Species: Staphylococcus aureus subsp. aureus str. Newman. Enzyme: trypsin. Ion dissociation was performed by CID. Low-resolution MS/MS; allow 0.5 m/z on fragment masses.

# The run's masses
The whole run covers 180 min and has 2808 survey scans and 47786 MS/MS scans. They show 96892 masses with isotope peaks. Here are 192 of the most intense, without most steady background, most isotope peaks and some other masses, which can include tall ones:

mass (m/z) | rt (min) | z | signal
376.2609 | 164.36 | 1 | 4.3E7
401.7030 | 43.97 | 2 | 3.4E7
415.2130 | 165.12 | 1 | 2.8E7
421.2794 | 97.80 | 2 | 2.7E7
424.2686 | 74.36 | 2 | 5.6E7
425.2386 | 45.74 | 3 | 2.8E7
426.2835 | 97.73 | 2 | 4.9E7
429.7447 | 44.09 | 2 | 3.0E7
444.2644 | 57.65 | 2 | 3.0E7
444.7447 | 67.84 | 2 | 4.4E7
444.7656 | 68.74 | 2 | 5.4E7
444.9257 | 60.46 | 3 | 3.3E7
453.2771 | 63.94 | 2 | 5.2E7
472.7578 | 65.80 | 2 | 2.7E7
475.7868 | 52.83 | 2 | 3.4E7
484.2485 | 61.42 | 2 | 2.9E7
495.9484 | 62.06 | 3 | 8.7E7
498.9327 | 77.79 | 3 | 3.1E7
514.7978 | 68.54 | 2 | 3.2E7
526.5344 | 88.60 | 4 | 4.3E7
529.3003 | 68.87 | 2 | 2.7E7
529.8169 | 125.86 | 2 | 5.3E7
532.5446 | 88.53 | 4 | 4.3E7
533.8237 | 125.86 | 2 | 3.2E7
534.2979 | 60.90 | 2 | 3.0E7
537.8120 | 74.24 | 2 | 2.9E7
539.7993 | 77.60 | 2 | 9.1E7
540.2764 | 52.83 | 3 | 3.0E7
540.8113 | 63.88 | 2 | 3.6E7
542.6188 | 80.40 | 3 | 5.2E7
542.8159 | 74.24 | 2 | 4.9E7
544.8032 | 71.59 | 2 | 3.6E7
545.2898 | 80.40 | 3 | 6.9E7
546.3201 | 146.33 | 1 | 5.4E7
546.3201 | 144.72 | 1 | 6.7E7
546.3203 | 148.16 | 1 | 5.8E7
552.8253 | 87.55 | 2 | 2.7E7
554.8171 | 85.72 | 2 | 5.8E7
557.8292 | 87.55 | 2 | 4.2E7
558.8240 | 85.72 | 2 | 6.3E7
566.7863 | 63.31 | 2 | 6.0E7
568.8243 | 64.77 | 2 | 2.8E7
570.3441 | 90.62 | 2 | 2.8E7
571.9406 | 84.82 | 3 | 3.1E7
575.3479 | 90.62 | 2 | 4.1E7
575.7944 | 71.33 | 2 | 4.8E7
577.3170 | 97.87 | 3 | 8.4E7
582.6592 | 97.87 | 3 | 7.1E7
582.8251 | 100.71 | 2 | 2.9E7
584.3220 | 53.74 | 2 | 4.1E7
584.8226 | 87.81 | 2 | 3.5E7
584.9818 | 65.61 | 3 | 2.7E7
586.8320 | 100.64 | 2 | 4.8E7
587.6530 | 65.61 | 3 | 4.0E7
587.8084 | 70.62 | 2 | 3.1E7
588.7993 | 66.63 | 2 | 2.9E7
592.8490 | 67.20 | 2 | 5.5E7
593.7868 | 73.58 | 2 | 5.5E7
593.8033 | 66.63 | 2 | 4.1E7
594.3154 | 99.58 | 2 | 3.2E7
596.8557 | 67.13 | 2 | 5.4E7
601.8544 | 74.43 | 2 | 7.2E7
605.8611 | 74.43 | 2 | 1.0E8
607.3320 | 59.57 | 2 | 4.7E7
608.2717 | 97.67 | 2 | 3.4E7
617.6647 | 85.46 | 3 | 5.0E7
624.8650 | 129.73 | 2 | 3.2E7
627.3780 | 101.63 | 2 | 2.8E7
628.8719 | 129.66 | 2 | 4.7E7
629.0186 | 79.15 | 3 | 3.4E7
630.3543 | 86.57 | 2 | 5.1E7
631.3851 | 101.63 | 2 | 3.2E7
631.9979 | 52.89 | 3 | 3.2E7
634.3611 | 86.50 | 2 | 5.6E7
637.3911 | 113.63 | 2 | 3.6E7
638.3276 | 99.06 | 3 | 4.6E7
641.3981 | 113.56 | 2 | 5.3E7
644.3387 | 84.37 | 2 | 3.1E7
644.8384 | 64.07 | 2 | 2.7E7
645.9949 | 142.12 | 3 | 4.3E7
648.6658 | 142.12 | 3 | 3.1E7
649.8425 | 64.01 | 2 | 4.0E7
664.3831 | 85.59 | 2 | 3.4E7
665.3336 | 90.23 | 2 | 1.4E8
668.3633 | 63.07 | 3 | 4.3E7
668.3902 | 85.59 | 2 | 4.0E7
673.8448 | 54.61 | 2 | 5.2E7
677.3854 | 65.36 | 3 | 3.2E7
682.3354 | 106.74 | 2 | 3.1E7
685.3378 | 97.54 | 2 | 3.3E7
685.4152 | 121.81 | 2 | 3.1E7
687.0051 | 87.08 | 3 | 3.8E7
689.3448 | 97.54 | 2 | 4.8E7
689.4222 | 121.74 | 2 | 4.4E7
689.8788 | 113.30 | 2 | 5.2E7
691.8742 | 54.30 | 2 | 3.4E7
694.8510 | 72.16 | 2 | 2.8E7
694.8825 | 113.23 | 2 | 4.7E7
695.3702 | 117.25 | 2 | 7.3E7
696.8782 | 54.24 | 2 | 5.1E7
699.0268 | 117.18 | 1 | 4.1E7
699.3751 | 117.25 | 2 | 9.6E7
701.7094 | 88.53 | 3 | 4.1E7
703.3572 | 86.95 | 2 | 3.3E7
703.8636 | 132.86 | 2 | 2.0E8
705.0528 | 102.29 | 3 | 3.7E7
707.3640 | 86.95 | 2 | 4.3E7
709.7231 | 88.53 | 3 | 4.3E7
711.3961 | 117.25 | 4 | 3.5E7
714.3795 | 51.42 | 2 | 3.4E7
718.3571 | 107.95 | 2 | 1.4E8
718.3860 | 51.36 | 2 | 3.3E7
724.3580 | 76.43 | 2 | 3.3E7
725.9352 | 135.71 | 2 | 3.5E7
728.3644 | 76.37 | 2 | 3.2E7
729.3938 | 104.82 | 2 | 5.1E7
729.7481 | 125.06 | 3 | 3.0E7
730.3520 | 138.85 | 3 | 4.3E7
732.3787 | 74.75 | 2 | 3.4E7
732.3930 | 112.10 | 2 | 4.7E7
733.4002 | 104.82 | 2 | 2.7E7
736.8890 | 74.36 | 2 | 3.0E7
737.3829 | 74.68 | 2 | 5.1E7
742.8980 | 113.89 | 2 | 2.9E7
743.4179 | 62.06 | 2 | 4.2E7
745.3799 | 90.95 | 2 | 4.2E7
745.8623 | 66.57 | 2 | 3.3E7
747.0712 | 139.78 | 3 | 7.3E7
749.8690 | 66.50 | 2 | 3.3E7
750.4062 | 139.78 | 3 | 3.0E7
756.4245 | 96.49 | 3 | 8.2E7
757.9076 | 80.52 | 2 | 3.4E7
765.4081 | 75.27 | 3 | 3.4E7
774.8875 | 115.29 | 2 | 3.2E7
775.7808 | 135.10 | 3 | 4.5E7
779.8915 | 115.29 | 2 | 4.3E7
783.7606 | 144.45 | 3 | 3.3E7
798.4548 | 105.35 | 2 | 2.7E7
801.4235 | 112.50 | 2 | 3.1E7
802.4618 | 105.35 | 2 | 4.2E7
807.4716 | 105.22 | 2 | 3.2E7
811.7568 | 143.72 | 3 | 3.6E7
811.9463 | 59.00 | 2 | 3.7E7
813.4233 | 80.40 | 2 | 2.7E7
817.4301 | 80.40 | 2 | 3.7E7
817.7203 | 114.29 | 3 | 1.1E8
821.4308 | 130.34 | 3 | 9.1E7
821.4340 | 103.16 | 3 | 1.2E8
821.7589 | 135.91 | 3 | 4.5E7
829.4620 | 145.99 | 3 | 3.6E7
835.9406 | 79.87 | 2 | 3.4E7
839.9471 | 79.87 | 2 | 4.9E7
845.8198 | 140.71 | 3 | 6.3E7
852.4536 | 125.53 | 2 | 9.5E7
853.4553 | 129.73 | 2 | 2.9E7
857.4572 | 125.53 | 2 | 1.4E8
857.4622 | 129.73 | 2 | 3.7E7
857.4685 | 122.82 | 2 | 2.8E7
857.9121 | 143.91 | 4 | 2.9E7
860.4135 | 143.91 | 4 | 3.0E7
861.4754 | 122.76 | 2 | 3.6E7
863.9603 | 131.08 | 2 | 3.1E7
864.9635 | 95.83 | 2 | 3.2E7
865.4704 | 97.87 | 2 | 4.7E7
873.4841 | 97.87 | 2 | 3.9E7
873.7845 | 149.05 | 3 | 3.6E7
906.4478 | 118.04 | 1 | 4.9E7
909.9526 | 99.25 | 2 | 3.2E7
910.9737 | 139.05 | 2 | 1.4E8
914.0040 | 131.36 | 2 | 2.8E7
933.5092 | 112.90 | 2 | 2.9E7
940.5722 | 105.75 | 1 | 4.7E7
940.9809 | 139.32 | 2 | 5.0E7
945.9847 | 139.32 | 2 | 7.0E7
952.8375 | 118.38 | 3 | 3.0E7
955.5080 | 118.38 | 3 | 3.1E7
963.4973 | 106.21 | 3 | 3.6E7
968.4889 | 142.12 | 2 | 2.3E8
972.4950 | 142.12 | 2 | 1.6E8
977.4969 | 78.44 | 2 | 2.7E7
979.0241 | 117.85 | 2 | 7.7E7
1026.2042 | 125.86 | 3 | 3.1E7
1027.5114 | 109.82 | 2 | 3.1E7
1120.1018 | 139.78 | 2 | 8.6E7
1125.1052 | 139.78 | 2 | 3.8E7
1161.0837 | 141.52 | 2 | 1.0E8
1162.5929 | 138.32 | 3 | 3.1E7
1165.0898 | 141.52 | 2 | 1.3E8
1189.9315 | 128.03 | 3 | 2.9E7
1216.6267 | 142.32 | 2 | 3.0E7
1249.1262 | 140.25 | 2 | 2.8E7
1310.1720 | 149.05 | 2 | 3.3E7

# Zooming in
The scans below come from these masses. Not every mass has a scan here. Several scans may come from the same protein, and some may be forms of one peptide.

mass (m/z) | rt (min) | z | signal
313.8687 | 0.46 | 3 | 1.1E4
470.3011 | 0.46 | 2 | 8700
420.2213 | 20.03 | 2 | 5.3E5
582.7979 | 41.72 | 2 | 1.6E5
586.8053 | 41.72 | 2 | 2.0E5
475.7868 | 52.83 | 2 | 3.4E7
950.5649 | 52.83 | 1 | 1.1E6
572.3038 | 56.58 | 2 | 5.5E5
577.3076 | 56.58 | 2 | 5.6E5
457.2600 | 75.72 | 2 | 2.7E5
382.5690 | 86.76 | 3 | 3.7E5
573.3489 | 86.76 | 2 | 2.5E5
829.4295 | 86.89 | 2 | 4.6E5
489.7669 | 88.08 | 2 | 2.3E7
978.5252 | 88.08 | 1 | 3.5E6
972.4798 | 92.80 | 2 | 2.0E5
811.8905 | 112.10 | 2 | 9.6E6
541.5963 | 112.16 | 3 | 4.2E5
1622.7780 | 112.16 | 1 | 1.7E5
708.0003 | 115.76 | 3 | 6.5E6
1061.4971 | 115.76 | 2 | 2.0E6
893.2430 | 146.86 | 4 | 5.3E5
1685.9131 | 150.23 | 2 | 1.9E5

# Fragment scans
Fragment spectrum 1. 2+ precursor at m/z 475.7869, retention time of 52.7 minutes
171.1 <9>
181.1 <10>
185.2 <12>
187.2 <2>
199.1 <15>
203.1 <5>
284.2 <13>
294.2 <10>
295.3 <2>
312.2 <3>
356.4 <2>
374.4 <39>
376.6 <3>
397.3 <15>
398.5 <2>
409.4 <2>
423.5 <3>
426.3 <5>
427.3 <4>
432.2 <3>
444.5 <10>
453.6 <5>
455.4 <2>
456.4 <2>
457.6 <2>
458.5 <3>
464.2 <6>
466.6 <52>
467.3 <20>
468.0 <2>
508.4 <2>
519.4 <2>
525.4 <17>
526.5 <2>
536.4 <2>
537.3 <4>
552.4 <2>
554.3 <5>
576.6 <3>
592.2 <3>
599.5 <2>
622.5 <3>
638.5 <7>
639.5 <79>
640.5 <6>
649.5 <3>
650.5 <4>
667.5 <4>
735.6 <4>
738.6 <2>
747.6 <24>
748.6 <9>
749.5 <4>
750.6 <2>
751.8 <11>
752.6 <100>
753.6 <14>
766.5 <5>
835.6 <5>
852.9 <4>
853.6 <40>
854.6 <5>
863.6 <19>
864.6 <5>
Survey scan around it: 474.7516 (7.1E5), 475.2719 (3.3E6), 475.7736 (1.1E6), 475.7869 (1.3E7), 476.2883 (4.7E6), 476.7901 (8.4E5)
Sequence: PTINQLVR(+10)
Confidence: 0.99
Fragment matches: 185.2 is y1+; 397.3 is y3+; 525.4 is y4+; 639.5 is y5+; 752.6 is y6+; 853.6 is y7+; 199.1 is b2+; 312.2 is b3+; 426.3 is b4+; 554.3 is b5+; 667.5 is b6+; 766.5 is b7+; 508.4 is y4-NH3+; 622.5 is y5-NH3+; 835.6 is y7-H2O+; 181.1 is b2-H2O+; 294.2 is b3-H2O+; 536.4 is b5-H2O+; 537.3 is b5-NH3+; 649.5 is b6-H2O+; 650.5 is b6-NH3+; 171.1 is a2+; 284.2 is y2+ or a3+; 466.6 is precursor-H2O++; 398.5 is y3+ isotope; 526.5 is y4+ isotope; 640.5 is y5+ isotope; 753.6 is y6+ isotope; 854.6 is y7+ isotope

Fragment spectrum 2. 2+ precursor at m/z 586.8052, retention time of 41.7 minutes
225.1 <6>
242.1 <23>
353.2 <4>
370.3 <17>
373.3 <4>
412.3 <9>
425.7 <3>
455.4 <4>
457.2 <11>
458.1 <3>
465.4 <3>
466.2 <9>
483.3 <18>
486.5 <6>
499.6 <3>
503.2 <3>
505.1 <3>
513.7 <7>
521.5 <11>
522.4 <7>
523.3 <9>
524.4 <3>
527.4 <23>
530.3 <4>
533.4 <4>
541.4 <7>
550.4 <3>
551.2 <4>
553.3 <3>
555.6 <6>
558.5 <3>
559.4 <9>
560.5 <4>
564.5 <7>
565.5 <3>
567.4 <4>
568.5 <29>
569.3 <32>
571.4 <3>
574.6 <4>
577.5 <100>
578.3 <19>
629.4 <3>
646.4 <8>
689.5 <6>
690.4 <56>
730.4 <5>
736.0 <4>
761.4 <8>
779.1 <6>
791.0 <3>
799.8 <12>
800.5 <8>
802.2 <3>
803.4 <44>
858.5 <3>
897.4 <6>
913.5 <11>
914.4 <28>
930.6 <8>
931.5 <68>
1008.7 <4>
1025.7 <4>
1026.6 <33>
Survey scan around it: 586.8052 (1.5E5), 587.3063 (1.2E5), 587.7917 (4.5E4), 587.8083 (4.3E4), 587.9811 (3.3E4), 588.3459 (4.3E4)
Sequence: LQQLYDK(+8)EQ
Confidence: 0.99
Fragment matches: 412.3 is y3+; 527.4 is y4+; 690.4 is y5+; 803.4 is y6+; 931.5 is y7+; 530.3 is y8++; 242.1 is b2+; 370.3 is b3+; 483.3 is b4+; 646.4 is b5+; 761.4 is b6+; 1026.6 is b8+; 913.5 is y7-H2O+; 914.4 is y7-NH3+; 521.5 is y8-H2O++; 225.1 is b2-NH3+; 353.2 is b3-NH3+; 465.4 is b4-H2O+; 629.4 is b5-NH3+; 466.2 is y7++ or b4-NH3+; 577.5 is precursor-H2O++

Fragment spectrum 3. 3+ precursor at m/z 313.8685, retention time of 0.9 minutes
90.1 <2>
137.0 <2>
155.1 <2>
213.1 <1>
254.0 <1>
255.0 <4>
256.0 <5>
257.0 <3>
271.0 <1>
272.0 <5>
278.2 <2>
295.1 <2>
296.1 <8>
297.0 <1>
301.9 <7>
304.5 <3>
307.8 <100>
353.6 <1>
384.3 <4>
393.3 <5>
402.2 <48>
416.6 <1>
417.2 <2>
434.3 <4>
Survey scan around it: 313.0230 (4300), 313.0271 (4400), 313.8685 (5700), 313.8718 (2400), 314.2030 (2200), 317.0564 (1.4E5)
Sequence: K(+8)PNSALR(+10)K(+8)
Confidence: 0.90
Fragment matches: 434.3 is y3+; 402.2 is y7++; 137.0 is y1-H2O+; 384.3 is b7-H2O++; 307.8 is precursor-H2O+++

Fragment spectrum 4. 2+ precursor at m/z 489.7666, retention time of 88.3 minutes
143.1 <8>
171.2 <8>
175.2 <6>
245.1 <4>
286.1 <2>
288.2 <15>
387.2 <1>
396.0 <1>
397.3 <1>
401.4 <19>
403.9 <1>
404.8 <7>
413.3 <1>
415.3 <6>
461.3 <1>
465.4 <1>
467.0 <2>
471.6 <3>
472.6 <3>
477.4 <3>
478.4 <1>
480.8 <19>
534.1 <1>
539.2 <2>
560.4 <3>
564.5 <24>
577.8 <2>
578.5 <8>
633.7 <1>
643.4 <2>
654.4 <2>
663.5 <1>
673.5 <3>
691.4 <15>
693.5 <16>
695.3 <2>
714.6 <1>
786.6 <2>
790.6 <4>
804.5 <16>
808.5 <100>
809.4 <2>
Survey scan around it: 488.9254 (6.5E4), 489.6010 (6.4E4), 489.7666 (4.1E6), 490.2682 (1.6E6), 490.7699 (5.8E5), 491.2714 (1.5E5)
Sequence: GIDEYLIR
Confidence: 0.99
Fragment matches: 175.2 is y1+; 288.2 is y2+; 401.4 is y3+; 564.5 is y4+; 693.5 is y5+; 808.5 is y6+; 404.8 is y6++; 171.2 is b2+; 286.1 is b3+; 415.3 is b4+; 578.5 is b5+; 691.4 is b6+; 804.5 is b7+; 790.6 is y6-H2O+; 560.4 is b5-H2O+; 673.5 is b6-H2O+; 143.1 is a2+; 480.8 is precursor-H2O++; 809.4 is y6+ isotope

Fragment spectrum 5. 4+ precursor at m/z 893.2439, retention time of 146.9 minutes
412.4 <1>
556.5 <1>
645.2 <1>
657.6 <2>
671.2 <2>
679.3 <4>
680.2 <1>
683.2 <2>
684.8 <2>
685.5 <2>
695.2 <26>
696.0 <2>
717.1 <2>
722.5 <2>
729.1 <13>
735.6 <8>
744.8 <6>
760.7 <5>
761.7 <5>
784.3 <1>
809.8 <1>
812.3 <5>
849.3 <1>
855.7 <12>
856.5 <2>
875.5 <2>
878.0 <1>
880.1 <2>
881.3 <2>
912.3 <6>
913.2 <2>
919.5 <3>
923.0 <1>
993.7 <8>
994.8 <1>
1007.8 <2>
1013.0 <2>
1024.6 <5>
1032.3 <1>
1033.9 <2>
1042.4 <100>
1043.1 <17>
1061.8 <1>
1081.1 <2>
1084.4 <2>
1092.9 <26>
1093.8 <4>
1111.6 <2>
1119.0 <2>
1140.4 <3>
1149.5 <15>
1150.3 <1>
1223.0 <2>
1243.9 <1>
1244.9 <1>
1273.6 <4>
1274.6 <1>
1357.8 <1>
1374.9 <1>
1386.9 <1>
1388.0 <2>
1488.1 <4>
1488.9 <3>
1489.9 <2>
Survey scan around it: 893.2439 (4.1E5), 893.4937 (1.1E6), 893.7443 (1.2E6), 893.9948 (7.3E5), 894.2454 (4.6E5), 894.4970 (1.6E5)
Sequence: AKGLLSIIDNTFLTPYLSTPLAEGADIVLHSATK
Confidence: 0.90
Fragment matches: 761.7 is y15++; 855.7 is y17++; 912.3 is y18++; 993.7 is y19++; 1042.4 is y20++; 695.2 is y20+++; 1092.9 is y21++; 729.1 is y21+++; 1149.5 is y22++; 1223.0 is y23++; 1273.6 is b12+; 1488.1 is b14+; 1274.6 is b12+ isotope; 1488.9 is b14+ isotope

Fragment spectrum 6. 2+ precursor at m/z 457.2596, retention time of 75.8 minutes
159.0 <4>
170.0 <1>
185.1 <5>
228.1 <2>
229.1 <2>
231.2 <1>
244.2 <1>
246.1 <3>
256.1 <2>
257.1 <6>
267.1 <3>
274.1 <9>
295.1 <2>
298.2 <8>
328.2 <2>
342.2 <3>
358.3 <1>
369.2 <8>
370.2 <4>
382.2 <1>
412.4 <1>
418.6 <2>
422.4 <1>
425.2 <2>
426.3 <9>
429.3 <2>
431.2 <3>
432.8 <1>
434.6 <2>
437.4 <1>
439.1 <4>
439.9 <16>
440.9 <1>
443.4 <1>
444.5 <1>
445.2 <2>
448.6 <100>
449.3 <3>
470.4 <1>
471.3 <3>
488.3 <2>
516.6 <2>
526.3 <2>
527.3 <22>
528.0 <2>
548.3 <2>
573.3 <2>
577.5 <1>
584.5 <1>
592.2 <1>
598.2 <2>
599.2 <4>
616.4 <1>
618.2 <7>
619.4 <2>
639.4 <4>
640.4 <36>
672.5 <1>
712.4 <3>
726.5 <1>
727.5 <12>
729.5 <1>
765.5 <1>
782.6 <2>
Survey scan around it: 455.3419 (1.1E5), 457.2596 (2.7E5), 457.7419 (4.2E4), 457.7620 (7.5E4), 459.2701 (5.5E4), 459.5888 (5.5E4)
Sequence: WSITQLR(+10)
Confidence: 0.50
Other contenders: WSITQIR(+10) (0.50)
The I/L forms fit the peaks equally well.
Fragment matches (top candidate): 185.1 is y1+; 298.2 is y2+; 426.3 is y3+; 527.3 is y4+; 640.4 is y5+; 727.5 is y6+; 274.1 is b2+; 256.1 is b2-H2O+; 257.1 is b2-NH3+; 369.2 is b3-H2O+; 599.2 is b5-NH3+; 712.4 is b6-NH3+; 246.1 is a2+; 448.6 is precursor-H2O++

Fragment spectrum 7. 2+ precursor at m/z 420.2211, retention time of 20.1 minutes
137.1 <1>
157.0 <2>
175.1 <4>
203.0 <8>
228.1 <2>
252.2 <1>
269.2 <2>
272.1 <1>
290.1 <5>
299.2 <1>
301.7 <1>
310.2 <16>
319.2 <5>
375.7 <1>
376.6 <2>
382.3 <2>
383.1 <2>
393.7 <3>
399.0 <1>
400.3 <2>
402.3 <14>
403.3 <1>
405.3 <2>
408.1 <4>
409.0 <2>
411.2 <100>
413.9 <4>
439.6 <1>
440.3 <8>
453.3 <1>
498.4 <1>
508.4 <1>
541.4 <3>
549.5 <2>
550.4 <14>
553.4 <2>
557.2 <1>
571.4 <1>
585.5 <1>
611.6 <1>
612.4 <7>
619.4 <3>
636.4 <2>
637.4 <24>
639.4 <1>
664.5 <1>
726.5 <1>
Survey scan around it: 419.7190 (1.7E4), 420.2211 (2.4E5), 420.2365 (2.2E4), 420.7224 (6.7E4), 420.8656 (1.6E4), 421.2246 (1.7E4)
Sequence: SDSPALNK(+8)
Confidence: 0.99
Fragment matches: 550.4 is y5+; 637.4 is y6+; 319.2 is y6++; 203.0 is b2+; 290.1 is b3+; 619.4 is y6-H2O+; 310.2 is y6-H2O++; 440.3 is b5-H2O+; 553.4 is b6-H2O+; 175.1 is a2+; 411.2 is precursor-H2O++

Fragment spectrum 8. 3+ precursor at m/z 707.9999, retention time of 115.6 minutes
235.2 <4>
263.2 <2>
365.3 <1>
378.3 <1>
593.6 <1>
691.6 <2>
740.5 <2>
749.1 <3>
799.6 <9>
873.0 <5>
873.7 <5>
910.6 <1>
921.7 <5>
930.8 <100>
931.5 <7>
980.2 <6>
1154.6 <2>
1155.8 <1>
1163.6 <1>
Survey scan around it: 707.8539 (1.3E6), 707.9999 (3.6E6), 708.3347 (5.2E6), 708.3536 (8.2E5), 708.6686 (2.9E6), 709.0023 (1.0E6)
Sequence: YVDFTDYEQVEKEITDK
Confidence: 0.90
Fragment matches: 749.1 is y12++; 799.6 is y13++; 873.0 is y14++; 980.2 is y16++; 263.2 is b2+; 235.2 is a2+; 930.8 is y15++ or b15++

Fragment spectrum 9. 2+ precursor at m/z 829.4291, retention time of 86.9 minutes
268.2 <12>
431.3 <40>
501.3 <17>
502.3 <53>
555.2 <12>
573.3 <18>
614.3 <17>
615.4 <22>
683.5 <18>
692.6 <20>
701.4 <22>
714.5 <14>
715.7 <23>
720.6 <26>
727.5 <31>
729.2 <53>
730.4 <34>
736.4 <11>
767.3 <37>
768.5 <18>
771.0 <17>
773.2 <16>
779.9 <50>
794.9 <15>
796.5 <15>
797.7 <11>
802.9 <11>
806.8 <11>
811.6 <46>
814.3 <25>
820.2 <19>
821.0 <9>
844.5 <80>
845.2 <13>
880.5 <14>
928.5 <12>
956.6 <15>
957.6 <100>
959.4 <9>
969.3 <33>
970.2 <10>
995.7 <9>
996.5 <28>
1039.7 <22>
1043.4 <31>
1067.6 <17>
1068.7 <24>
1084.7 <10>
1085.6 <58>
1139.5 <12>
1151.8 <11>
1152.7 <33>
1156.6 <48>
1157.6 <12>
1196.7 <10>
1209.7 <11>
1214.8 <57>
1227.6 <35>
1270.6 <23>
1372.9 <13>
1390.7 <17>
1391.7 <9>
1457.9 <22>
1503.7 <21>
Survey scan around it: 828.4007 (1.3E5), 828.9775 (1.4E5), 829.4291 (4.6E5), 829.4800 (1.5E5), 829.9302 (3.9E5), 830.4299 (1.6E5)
Sequence: VTGGEEQLNDIAYLK(+8)
Confidence: 0.99
Fragment matches: 268.2 is y2+; 431.3 is y3+; 502.3 is y4+; 615.4 is y5+; 844.5 is y7+; 957.6 is y8+; 1085.6 is y9+; 1214.8 is y10+; 1457.9 is y13+; 779.9 is y14++; 573.3 is b6+; 701.4 is b7+; 814.3 is b8+; 928.5 is b9+; 1043.4 is b10+; 1156.6 is b11+; 1227.6 is b12+; 1390.7 is b13+; 1503.7 is b14+; 1067.6 is y9-H2O+; 1196.7 is y10-H2O+; 555.2 is b6-H2O+; 796.5 is b8-H2O+; 1139.5 is b11-NH3+; 1157.6 is b11+ isotope; 1391.7 is b13+ isotope

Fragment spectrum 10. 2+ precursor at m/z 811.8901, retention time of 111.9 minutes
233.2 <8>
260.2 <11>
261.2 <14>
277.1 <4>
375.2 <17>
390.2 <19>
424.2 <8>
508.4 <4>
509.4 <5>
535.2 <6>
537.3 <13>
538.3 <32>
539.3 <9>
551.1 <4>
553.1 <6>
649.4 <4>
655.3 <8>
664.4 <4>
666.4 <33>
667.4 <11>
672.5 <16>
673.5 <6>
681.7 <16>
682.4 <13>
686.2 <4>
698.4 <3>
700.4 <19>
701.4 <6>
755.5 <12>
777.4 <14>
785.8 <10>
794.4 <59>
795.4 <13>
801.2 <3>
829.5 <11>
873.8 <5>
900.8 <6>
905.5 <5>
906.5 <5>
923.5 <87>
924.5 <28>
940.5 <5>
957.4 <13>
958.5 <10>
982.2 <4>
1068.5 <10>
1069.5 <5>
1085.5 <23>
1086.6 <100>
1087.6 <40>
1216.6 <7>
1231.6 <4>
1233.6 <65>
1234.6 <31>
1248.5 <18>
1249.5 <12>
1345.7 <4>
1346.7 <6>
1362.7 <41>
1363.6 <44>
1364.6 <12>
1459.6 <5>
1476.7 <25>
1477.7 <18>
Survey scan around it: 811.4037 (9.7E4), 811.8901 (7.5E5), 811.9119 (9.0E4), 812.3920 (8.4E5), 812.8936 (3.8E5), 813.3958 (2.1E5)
Sequence: LFEFYEQQYDIK
Confidence: 0.99
Fragment matches: 260.2 is y2+; 375.2 is y3+; 538.3 is y4+; 666.4 is y5+; 794.4 is y6+; 923.5 is y7+; 1086.6 is y8+; 1233.6 is y9+; 1362.7 is y10+; 681.7 is y10++; 755.5 is y11++; 261.2 is b2+; 390.2 is b3+; 537.3 is b4+; 700.4 is b5+; 829.5 is b6+; 957.4 is b7+; 1085.5 is b8+; 1248.5 is b9+; 1363.6 is b10+; 1476.7 is b11+; 649.4 is y5-NH3+; 777.4 is y6-NH3+; 905.5 is y7-H2O+; 1216.6 is y9-NH3+; 682.4 is b5-H2O+; 940.5 is b7-NH3+; 1068.5 is b8-NH3+; 1231.6 is b9-NH3+; 1346.7 is b10-NH3+; 1459.6 is b11-NH3+; 233.2 is a2+; 509.4 is a4+; 539.3 is y4+ isotope; 667.4 is y5+ isotope; 701.4 is b5+ isotope; 795.4 is y6+ isotope; 924.5 is y7+ isotope; 958.5 is b7+ isotope; 1087.6 is y8+ isotope; 1234.6 is y9+ isotope; 1249.5 is b9+ isotope; 1364.6 is b10+ isotope; 1477.7 is b11+ isotope

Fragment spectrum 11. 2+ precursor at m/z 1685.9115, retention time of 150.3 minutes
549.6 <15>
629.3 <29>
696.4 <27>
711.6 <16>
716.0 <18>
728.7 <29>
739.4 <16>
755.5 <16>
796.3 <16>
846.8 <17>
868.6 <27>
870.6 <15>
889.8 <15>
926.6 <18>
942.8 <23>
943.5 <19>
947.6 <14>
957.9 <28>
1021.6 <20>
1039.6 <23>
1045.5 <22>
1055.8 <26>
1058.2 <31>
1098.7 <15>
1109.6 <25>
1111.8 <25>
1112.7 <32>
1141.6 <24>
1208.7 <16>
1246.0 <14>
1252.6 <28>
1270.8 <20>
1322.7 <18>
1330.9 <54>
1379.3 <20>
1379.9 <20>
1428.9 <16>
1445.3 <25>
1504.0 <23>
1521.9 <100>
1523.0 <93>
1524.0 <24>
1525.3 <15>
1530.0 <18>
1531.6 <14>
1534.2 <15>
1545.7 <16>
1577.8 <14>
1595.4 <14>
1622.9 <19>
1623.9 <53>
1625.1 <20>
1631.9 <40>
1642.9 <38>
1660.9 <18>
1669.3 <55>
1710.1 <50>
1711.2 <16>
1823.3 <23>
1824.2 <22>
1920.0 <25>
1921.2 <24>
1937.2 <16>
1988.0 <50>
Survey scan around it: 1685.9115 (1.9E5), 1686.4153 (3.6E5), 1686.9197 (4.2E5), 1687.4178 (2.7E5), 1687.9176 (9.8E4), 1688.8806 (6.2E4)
Sequence: GLLSIIDNTFLTPYLSTPLAEGADIVLHSATK
Confidence: 0.60
Fragment matches: 755.5 is y7+; 868.6 is y8+; 1111.8 is y11+; 1521.9 is y15+; 1622.9 is y16+; 1710.1 is y17+; 1504.0 is y15-H2O+; 1270.8 is b12-H2O+; 1523.0 is y15+ isotope; 1711.2 is y17+ isotope

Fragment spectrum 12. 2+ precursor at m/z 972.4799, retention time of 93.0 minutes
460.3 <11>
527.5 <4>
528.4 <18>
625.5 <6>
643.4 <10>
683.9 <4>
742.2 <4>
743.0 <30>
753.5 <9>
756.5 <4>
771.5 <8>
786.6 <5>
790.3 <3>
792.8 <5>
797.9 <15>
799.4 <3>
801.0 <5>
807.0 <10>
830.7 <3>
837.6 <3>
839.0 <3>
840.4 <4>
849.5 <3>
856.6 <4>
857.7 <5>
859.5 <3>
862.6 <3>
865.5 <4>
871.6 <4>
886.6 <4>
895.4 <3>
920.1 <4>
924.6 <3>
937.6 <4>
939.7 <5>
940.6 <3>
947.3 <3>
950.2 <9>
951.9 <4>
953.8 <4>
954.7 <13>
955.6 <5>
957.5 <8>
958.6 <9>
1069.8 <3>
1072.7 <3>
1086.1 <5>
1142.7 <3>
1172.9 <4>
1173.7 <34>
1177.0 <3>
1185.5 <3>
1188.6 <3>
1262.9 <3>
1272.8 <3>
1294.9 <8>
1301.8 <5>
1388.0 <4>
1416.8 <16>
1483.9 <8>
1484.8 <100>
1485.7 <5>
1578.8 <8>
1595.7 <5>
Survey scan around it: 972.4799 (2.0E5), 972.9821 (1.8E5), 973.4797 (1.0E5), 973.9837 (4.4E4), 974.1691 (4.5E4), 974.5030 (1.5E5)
Sequence: MTVQPDVSQSDIDPLYK(+8)
Confidence: 0.99
Fragment matches: 528.4 is y4+; 643.4 is y5+; 756.5 is y6+; 871.6 is y7+; 958.6 is y8+; 1173.7 is y10+; 1272.8 is y11+; 1484.8 is y13+; 743.0 is y13++; 807.0 is y14++; 856.6 is y15++; 460.3 is b4+; 771.5 is b7+; 1188.6 is b11+; 1301.8 is b12+; 1416.8 is b13+; 625.5 is y5-H2O+; 797.9 is y14-H2O++; 753.5 is b7-H2O+; 840.4 is b8-H2O+; 1485.7 is y13+ isotope

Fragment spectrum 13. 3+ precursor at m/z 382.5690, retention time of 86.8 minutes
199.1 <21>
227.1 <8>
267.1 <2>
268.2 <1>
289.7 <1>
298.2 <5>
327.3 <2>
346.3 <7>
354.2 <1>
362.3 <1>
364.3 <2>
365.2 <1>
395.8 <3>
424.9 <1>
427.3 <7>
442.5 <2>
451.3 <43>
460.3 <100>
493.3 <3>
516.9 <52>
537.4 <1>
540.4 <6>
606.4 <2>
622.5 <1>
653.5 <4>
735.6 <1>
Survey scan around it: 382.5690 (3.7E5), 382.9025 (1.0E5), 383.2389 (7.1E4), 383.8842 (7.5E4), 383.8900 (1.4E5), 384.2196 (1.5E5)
Sequence: LIEHLLEIR(+10)
Confidence: 0.99
Fragment matches: 298.2 is y2+; 427.3 is y3+; 540.4 is y4+; 653.5 is y5+; 327.3 is y5++; 395.8 is y6++; 460.3 is y7++; 516.9 is y8++; 227.1 is b2+; 493.3 is b4+; 451.3 is y7-H2O++; 199.1 is a2+

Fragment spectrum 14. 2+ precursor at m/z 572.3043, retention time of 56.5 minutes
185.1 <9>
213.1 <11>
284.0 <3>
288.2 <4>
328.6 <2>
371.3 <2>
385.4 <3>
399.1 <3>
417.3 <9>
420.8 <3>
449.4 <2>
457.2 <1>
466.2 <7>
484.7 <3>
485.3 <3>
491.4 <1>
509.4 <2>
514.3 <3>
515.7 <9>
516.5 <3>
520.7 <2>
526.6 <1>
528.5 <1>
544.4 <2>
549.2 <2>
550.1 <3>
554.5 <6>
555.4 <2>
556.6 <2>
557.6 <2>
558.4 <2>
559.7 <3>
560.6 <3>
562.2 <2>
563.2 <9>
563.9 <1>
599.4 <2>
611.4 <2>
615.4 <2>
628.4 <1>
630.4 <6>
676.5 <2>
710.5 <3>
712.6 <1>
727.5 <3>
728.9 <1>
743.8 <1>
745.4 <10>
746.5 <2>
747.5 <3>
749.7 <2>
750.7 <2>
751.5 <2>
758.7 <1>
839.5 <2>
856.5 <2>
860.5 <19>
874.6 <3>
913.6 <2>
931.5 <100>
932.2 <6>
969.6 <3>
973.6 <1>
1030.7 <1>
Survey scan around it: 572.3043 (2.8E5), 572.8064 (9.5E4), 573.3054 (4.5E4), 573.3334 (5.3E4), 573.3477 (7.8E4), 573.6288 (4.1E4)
Sequence: LVADDNVEIR
Confidence: 0.99
Fragment matches: 288.2 is y2+; 417.3 is y3+; 630.4 is y5+; 745.4 is y6+; 860.5 is y7+; 931.5 is y8+; 466.2 is y8++; 515.7 is y9++; 213.1 is b2+; 284.0 is b3+; 514.3 is b5+; 856.5 is b8+; 969.6 is b9+; 710.5 is b7-NH3+; 185.1 is a2+; 563.2 is precursor-H2O++; 746.5 is y6+ isotope

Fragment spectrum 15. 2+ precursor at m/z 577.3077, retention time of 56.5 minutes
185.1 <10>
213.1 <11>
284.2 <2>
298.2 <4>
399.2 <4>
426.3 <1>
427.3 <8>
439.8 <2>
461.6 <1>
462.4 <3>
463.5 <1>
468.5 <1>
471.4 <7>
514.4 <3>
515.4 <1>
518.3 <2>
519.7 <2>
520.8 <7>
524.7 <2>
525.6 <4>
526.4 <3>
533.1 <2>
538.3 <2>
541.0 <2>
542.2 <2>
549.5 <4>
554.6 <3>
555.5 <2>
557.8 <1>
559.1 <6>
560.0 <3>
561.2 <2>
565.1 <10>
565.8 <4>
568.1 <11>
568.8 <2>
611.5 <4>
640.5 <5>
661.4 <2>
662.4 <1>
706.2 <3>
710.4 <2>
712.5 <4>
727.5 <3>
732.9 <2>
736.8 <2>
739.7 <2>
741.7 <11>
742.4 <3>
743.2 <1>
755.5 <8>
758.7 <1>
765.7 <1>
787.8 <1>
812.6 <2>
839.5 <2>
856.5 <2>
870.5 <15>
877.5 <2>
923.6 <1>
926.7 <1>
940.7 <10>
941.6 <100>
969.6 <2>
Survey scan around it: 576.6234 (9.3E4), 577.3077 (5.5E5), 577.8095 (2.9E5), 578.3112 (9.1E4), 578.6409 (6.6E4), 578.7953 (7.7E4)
Compared with scan 14, this peptide measures about 10.01 Da heavier. Shared peaks include that scan's b2+, b3+, b5+ and b9+. Shifted by that mass: scan 14's y2+ to 298.2, y3+ to 427.3, y5+ to 640.5, y6+ to 755.5, y7+ to 870.5.
Sequence: LVADDNVEIR(+10)
Confidence: 0.99
Fragment matches: 185.1 is y1+; 298.2 is y2+; 427.3 is y3+; 526.4 is y4+; 640.5 is y5+; 755.5 is y6+; 870.5 is y7+; 941.6 is y8+; 471.4 is y8++; 520.8 is y9++; 213.1 is b2+; 284.2 is b3+; 399.2 is b4+; 514.4 is b5+; 727.5 is b7+; 969.6 is b9+; 611.5 is b6-NH3+; 710.4 is b7-NH3+; 568.1 is precursor-H2O++

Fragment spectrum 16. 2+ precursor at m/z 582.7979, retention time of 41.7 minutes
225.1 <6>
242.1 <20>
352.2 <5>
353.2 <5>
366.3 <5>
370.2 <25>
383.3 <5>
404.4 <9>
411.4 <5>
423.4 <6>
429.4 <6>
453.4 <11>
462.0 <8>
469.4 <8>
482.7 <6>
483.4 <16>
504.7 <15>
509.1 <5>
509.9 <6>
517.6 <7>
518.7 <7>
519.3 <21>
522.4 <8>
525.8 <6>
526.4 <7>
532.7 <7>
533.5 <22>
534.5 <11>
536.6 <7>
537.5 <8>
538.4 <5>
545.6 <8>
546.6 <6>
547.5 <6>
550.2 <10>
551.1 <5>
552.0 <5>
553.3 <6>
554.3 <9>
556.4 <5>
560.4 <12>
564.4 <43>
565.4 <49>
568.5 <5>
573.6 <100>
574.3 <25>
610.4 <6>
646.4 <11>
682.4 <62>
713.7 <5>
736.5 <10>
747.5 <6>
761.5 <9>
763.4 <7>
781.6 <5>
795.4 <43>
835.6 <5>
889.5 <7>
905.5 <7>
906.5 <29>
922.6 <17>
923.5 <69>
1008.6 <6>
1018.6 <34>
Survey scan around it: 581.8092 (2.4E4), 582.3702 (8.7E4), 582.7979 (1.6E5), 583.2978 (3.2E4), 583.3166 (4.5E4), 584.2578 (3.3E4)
Relative to scan 2, this peptide measures about 8.01 Da lighter. Shared peaks include scan 2's b2+, b3+, b4+, b5+ and b6+. Shifted by that mass: scan 2's b8+ to 1018.6, y3+ to 404.4, y4+ to 519.3, y5+ to 682.4, y6+ to 795.4.
Sequence: LQQLYDKEQ
Confidence: 0.99
Fragment matches: 404.4 is y3+; 519.3 is y4+; 682.4 is y5+; 795.4 is y6+; 923.5 is y7+; 526.4 is y8++; 242.1 is b2+; 370.2 is b3+; 483.4 is b4+; 646.4 is b5+; 761.5 is b6+; 889.5 is b7+; 1018.6 is b8+; 905.5 is y7-H2O+; 906.5 is y7-NH3+; 453.4 is y7-H2O++; 225.1 is b2-NH3+; 352.2 is b3-H2O+; 353.2 is b3-NH3+; 573.6 is precursor-H2O++

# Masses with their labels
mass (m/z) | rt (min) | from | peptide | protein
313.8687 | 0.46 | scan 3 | K(+8)PNSALR(+10)K(+8) | rpsL
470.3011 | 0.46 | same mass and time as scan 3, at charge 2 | K(+8)PNSALR(+10)K(+8) | rpsL
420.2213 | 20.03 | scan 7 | SDSPALNK(+8) | rpsL
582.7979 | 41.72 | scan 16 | LQQLYDKEQ | Uncharacterized protein (A0A0H3K812)
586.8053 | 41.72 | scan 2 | LQQLYDK(+8)EQ | Uncharacterized protein (A0A0H3K812)
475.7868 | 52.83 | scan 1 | PTINQLVR(+10) | rpsL
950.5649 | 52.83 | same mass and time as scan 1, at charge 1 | PTINQLVR(+10) | rpsL
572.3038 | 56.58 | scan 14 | LVADDNVEIR | hprK
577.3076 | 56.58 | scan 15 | LVADDNVEIR(+10) | hprK
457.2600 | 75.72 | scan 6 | WSITQLR(+10) (I or L uncertain) | Uncharacterized protein (A0A0H3K812)
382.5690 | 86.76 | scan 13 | LIEHLLEIR(+10) | hprK
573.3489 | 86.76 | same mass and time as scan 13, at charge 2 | LIEHLLEIR(+10) | hprK
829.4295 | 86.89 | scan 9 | VTGGEEQLNDIAYLK(+8) | Uncharacterized protein (A0A0H3KE83)
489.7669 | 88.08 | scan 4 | GIDEYLIR | homocysteine desulfhydrase (A0A0H3KEB2)
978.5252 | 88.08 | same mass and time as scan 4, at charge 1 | GIDEYLIR | homocysteine desulfhydrase (A0A0H3KEB2)
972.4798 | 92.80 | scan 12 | MTVQPDVSQSDIDPLYK(+8) | Uncharacterized protein (A0A0H3KE83)
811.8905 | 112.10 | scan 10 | LFEFYEQQYDIK | homocysteine desulfhydrase (A0A0H3KEB2)
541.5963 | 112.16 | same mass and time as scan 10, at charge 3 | LFEFYEQQYDIK | homocysteine desulfhydrase (A0A0H3KEB2)
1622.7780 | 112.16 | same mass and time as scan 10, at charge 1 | LFEFYEQQYDIK | homocysteine desulfhydrase (A0A0H3KEB2)
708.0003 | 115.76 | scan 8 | YVDFTDYEQVEKEITDK | homocysteine desulfhydrase (A0A0H3KEB2)
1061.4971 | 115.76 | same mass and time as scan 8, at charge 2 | YVDFTDYEQVEKEITDK | homocysteine desulfhydrase (A0A0H3KEB2)
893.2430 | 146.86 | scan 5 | AKGLLSIIDNTFLTPYLSTPLAEGADIVLHSATK | homocysteine desulfhydrase (A0A0H3KEB2)
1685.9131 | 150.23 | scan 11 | GLLSIIDNTFLTPYLSTPLAEGADIVLHSATK (uncertain) | homocysteine desulfhydrase (A0A0H3KEB2), if the peptide is right

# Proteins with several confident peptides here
- Scans 1, 3 and 7: 3 peptides of Small ribosomal subunit protein uS12 (rpsL, A6QEJ7). These scans cover residues 2-9, 19-26 and 57-64 of its 137 residues.
- Scans 2, 6 and 16: 2 peptides of Uncharacterized protein (NWMN_0990, A0A0H3K812). These scans cover residues 3-9 and 177-185 of its 185 residues.
- Scans 4, 5, 8 and 10: 4 peptides of homocysteine desulfhydrase (NWMN_0351, A0A0H3KEB2). These scans cover residues 102-113, 116-132, 160-193 and 332-339 of its 367 residues. Scan 11 may belong here too.
- Scans 9 and 12: 2 peptides of Uncharacterized protein (NWMN_2063, A0A0H3KE83). These scans cover residues 135-151 and 164-178 of its 310 residues.
- Scans 13, 14 and 15: 2 peptides of HPr kinase/phosphorylase (hprK, A6QF68). These scans cover residues 171-180 and 194-202 of its 310 residues.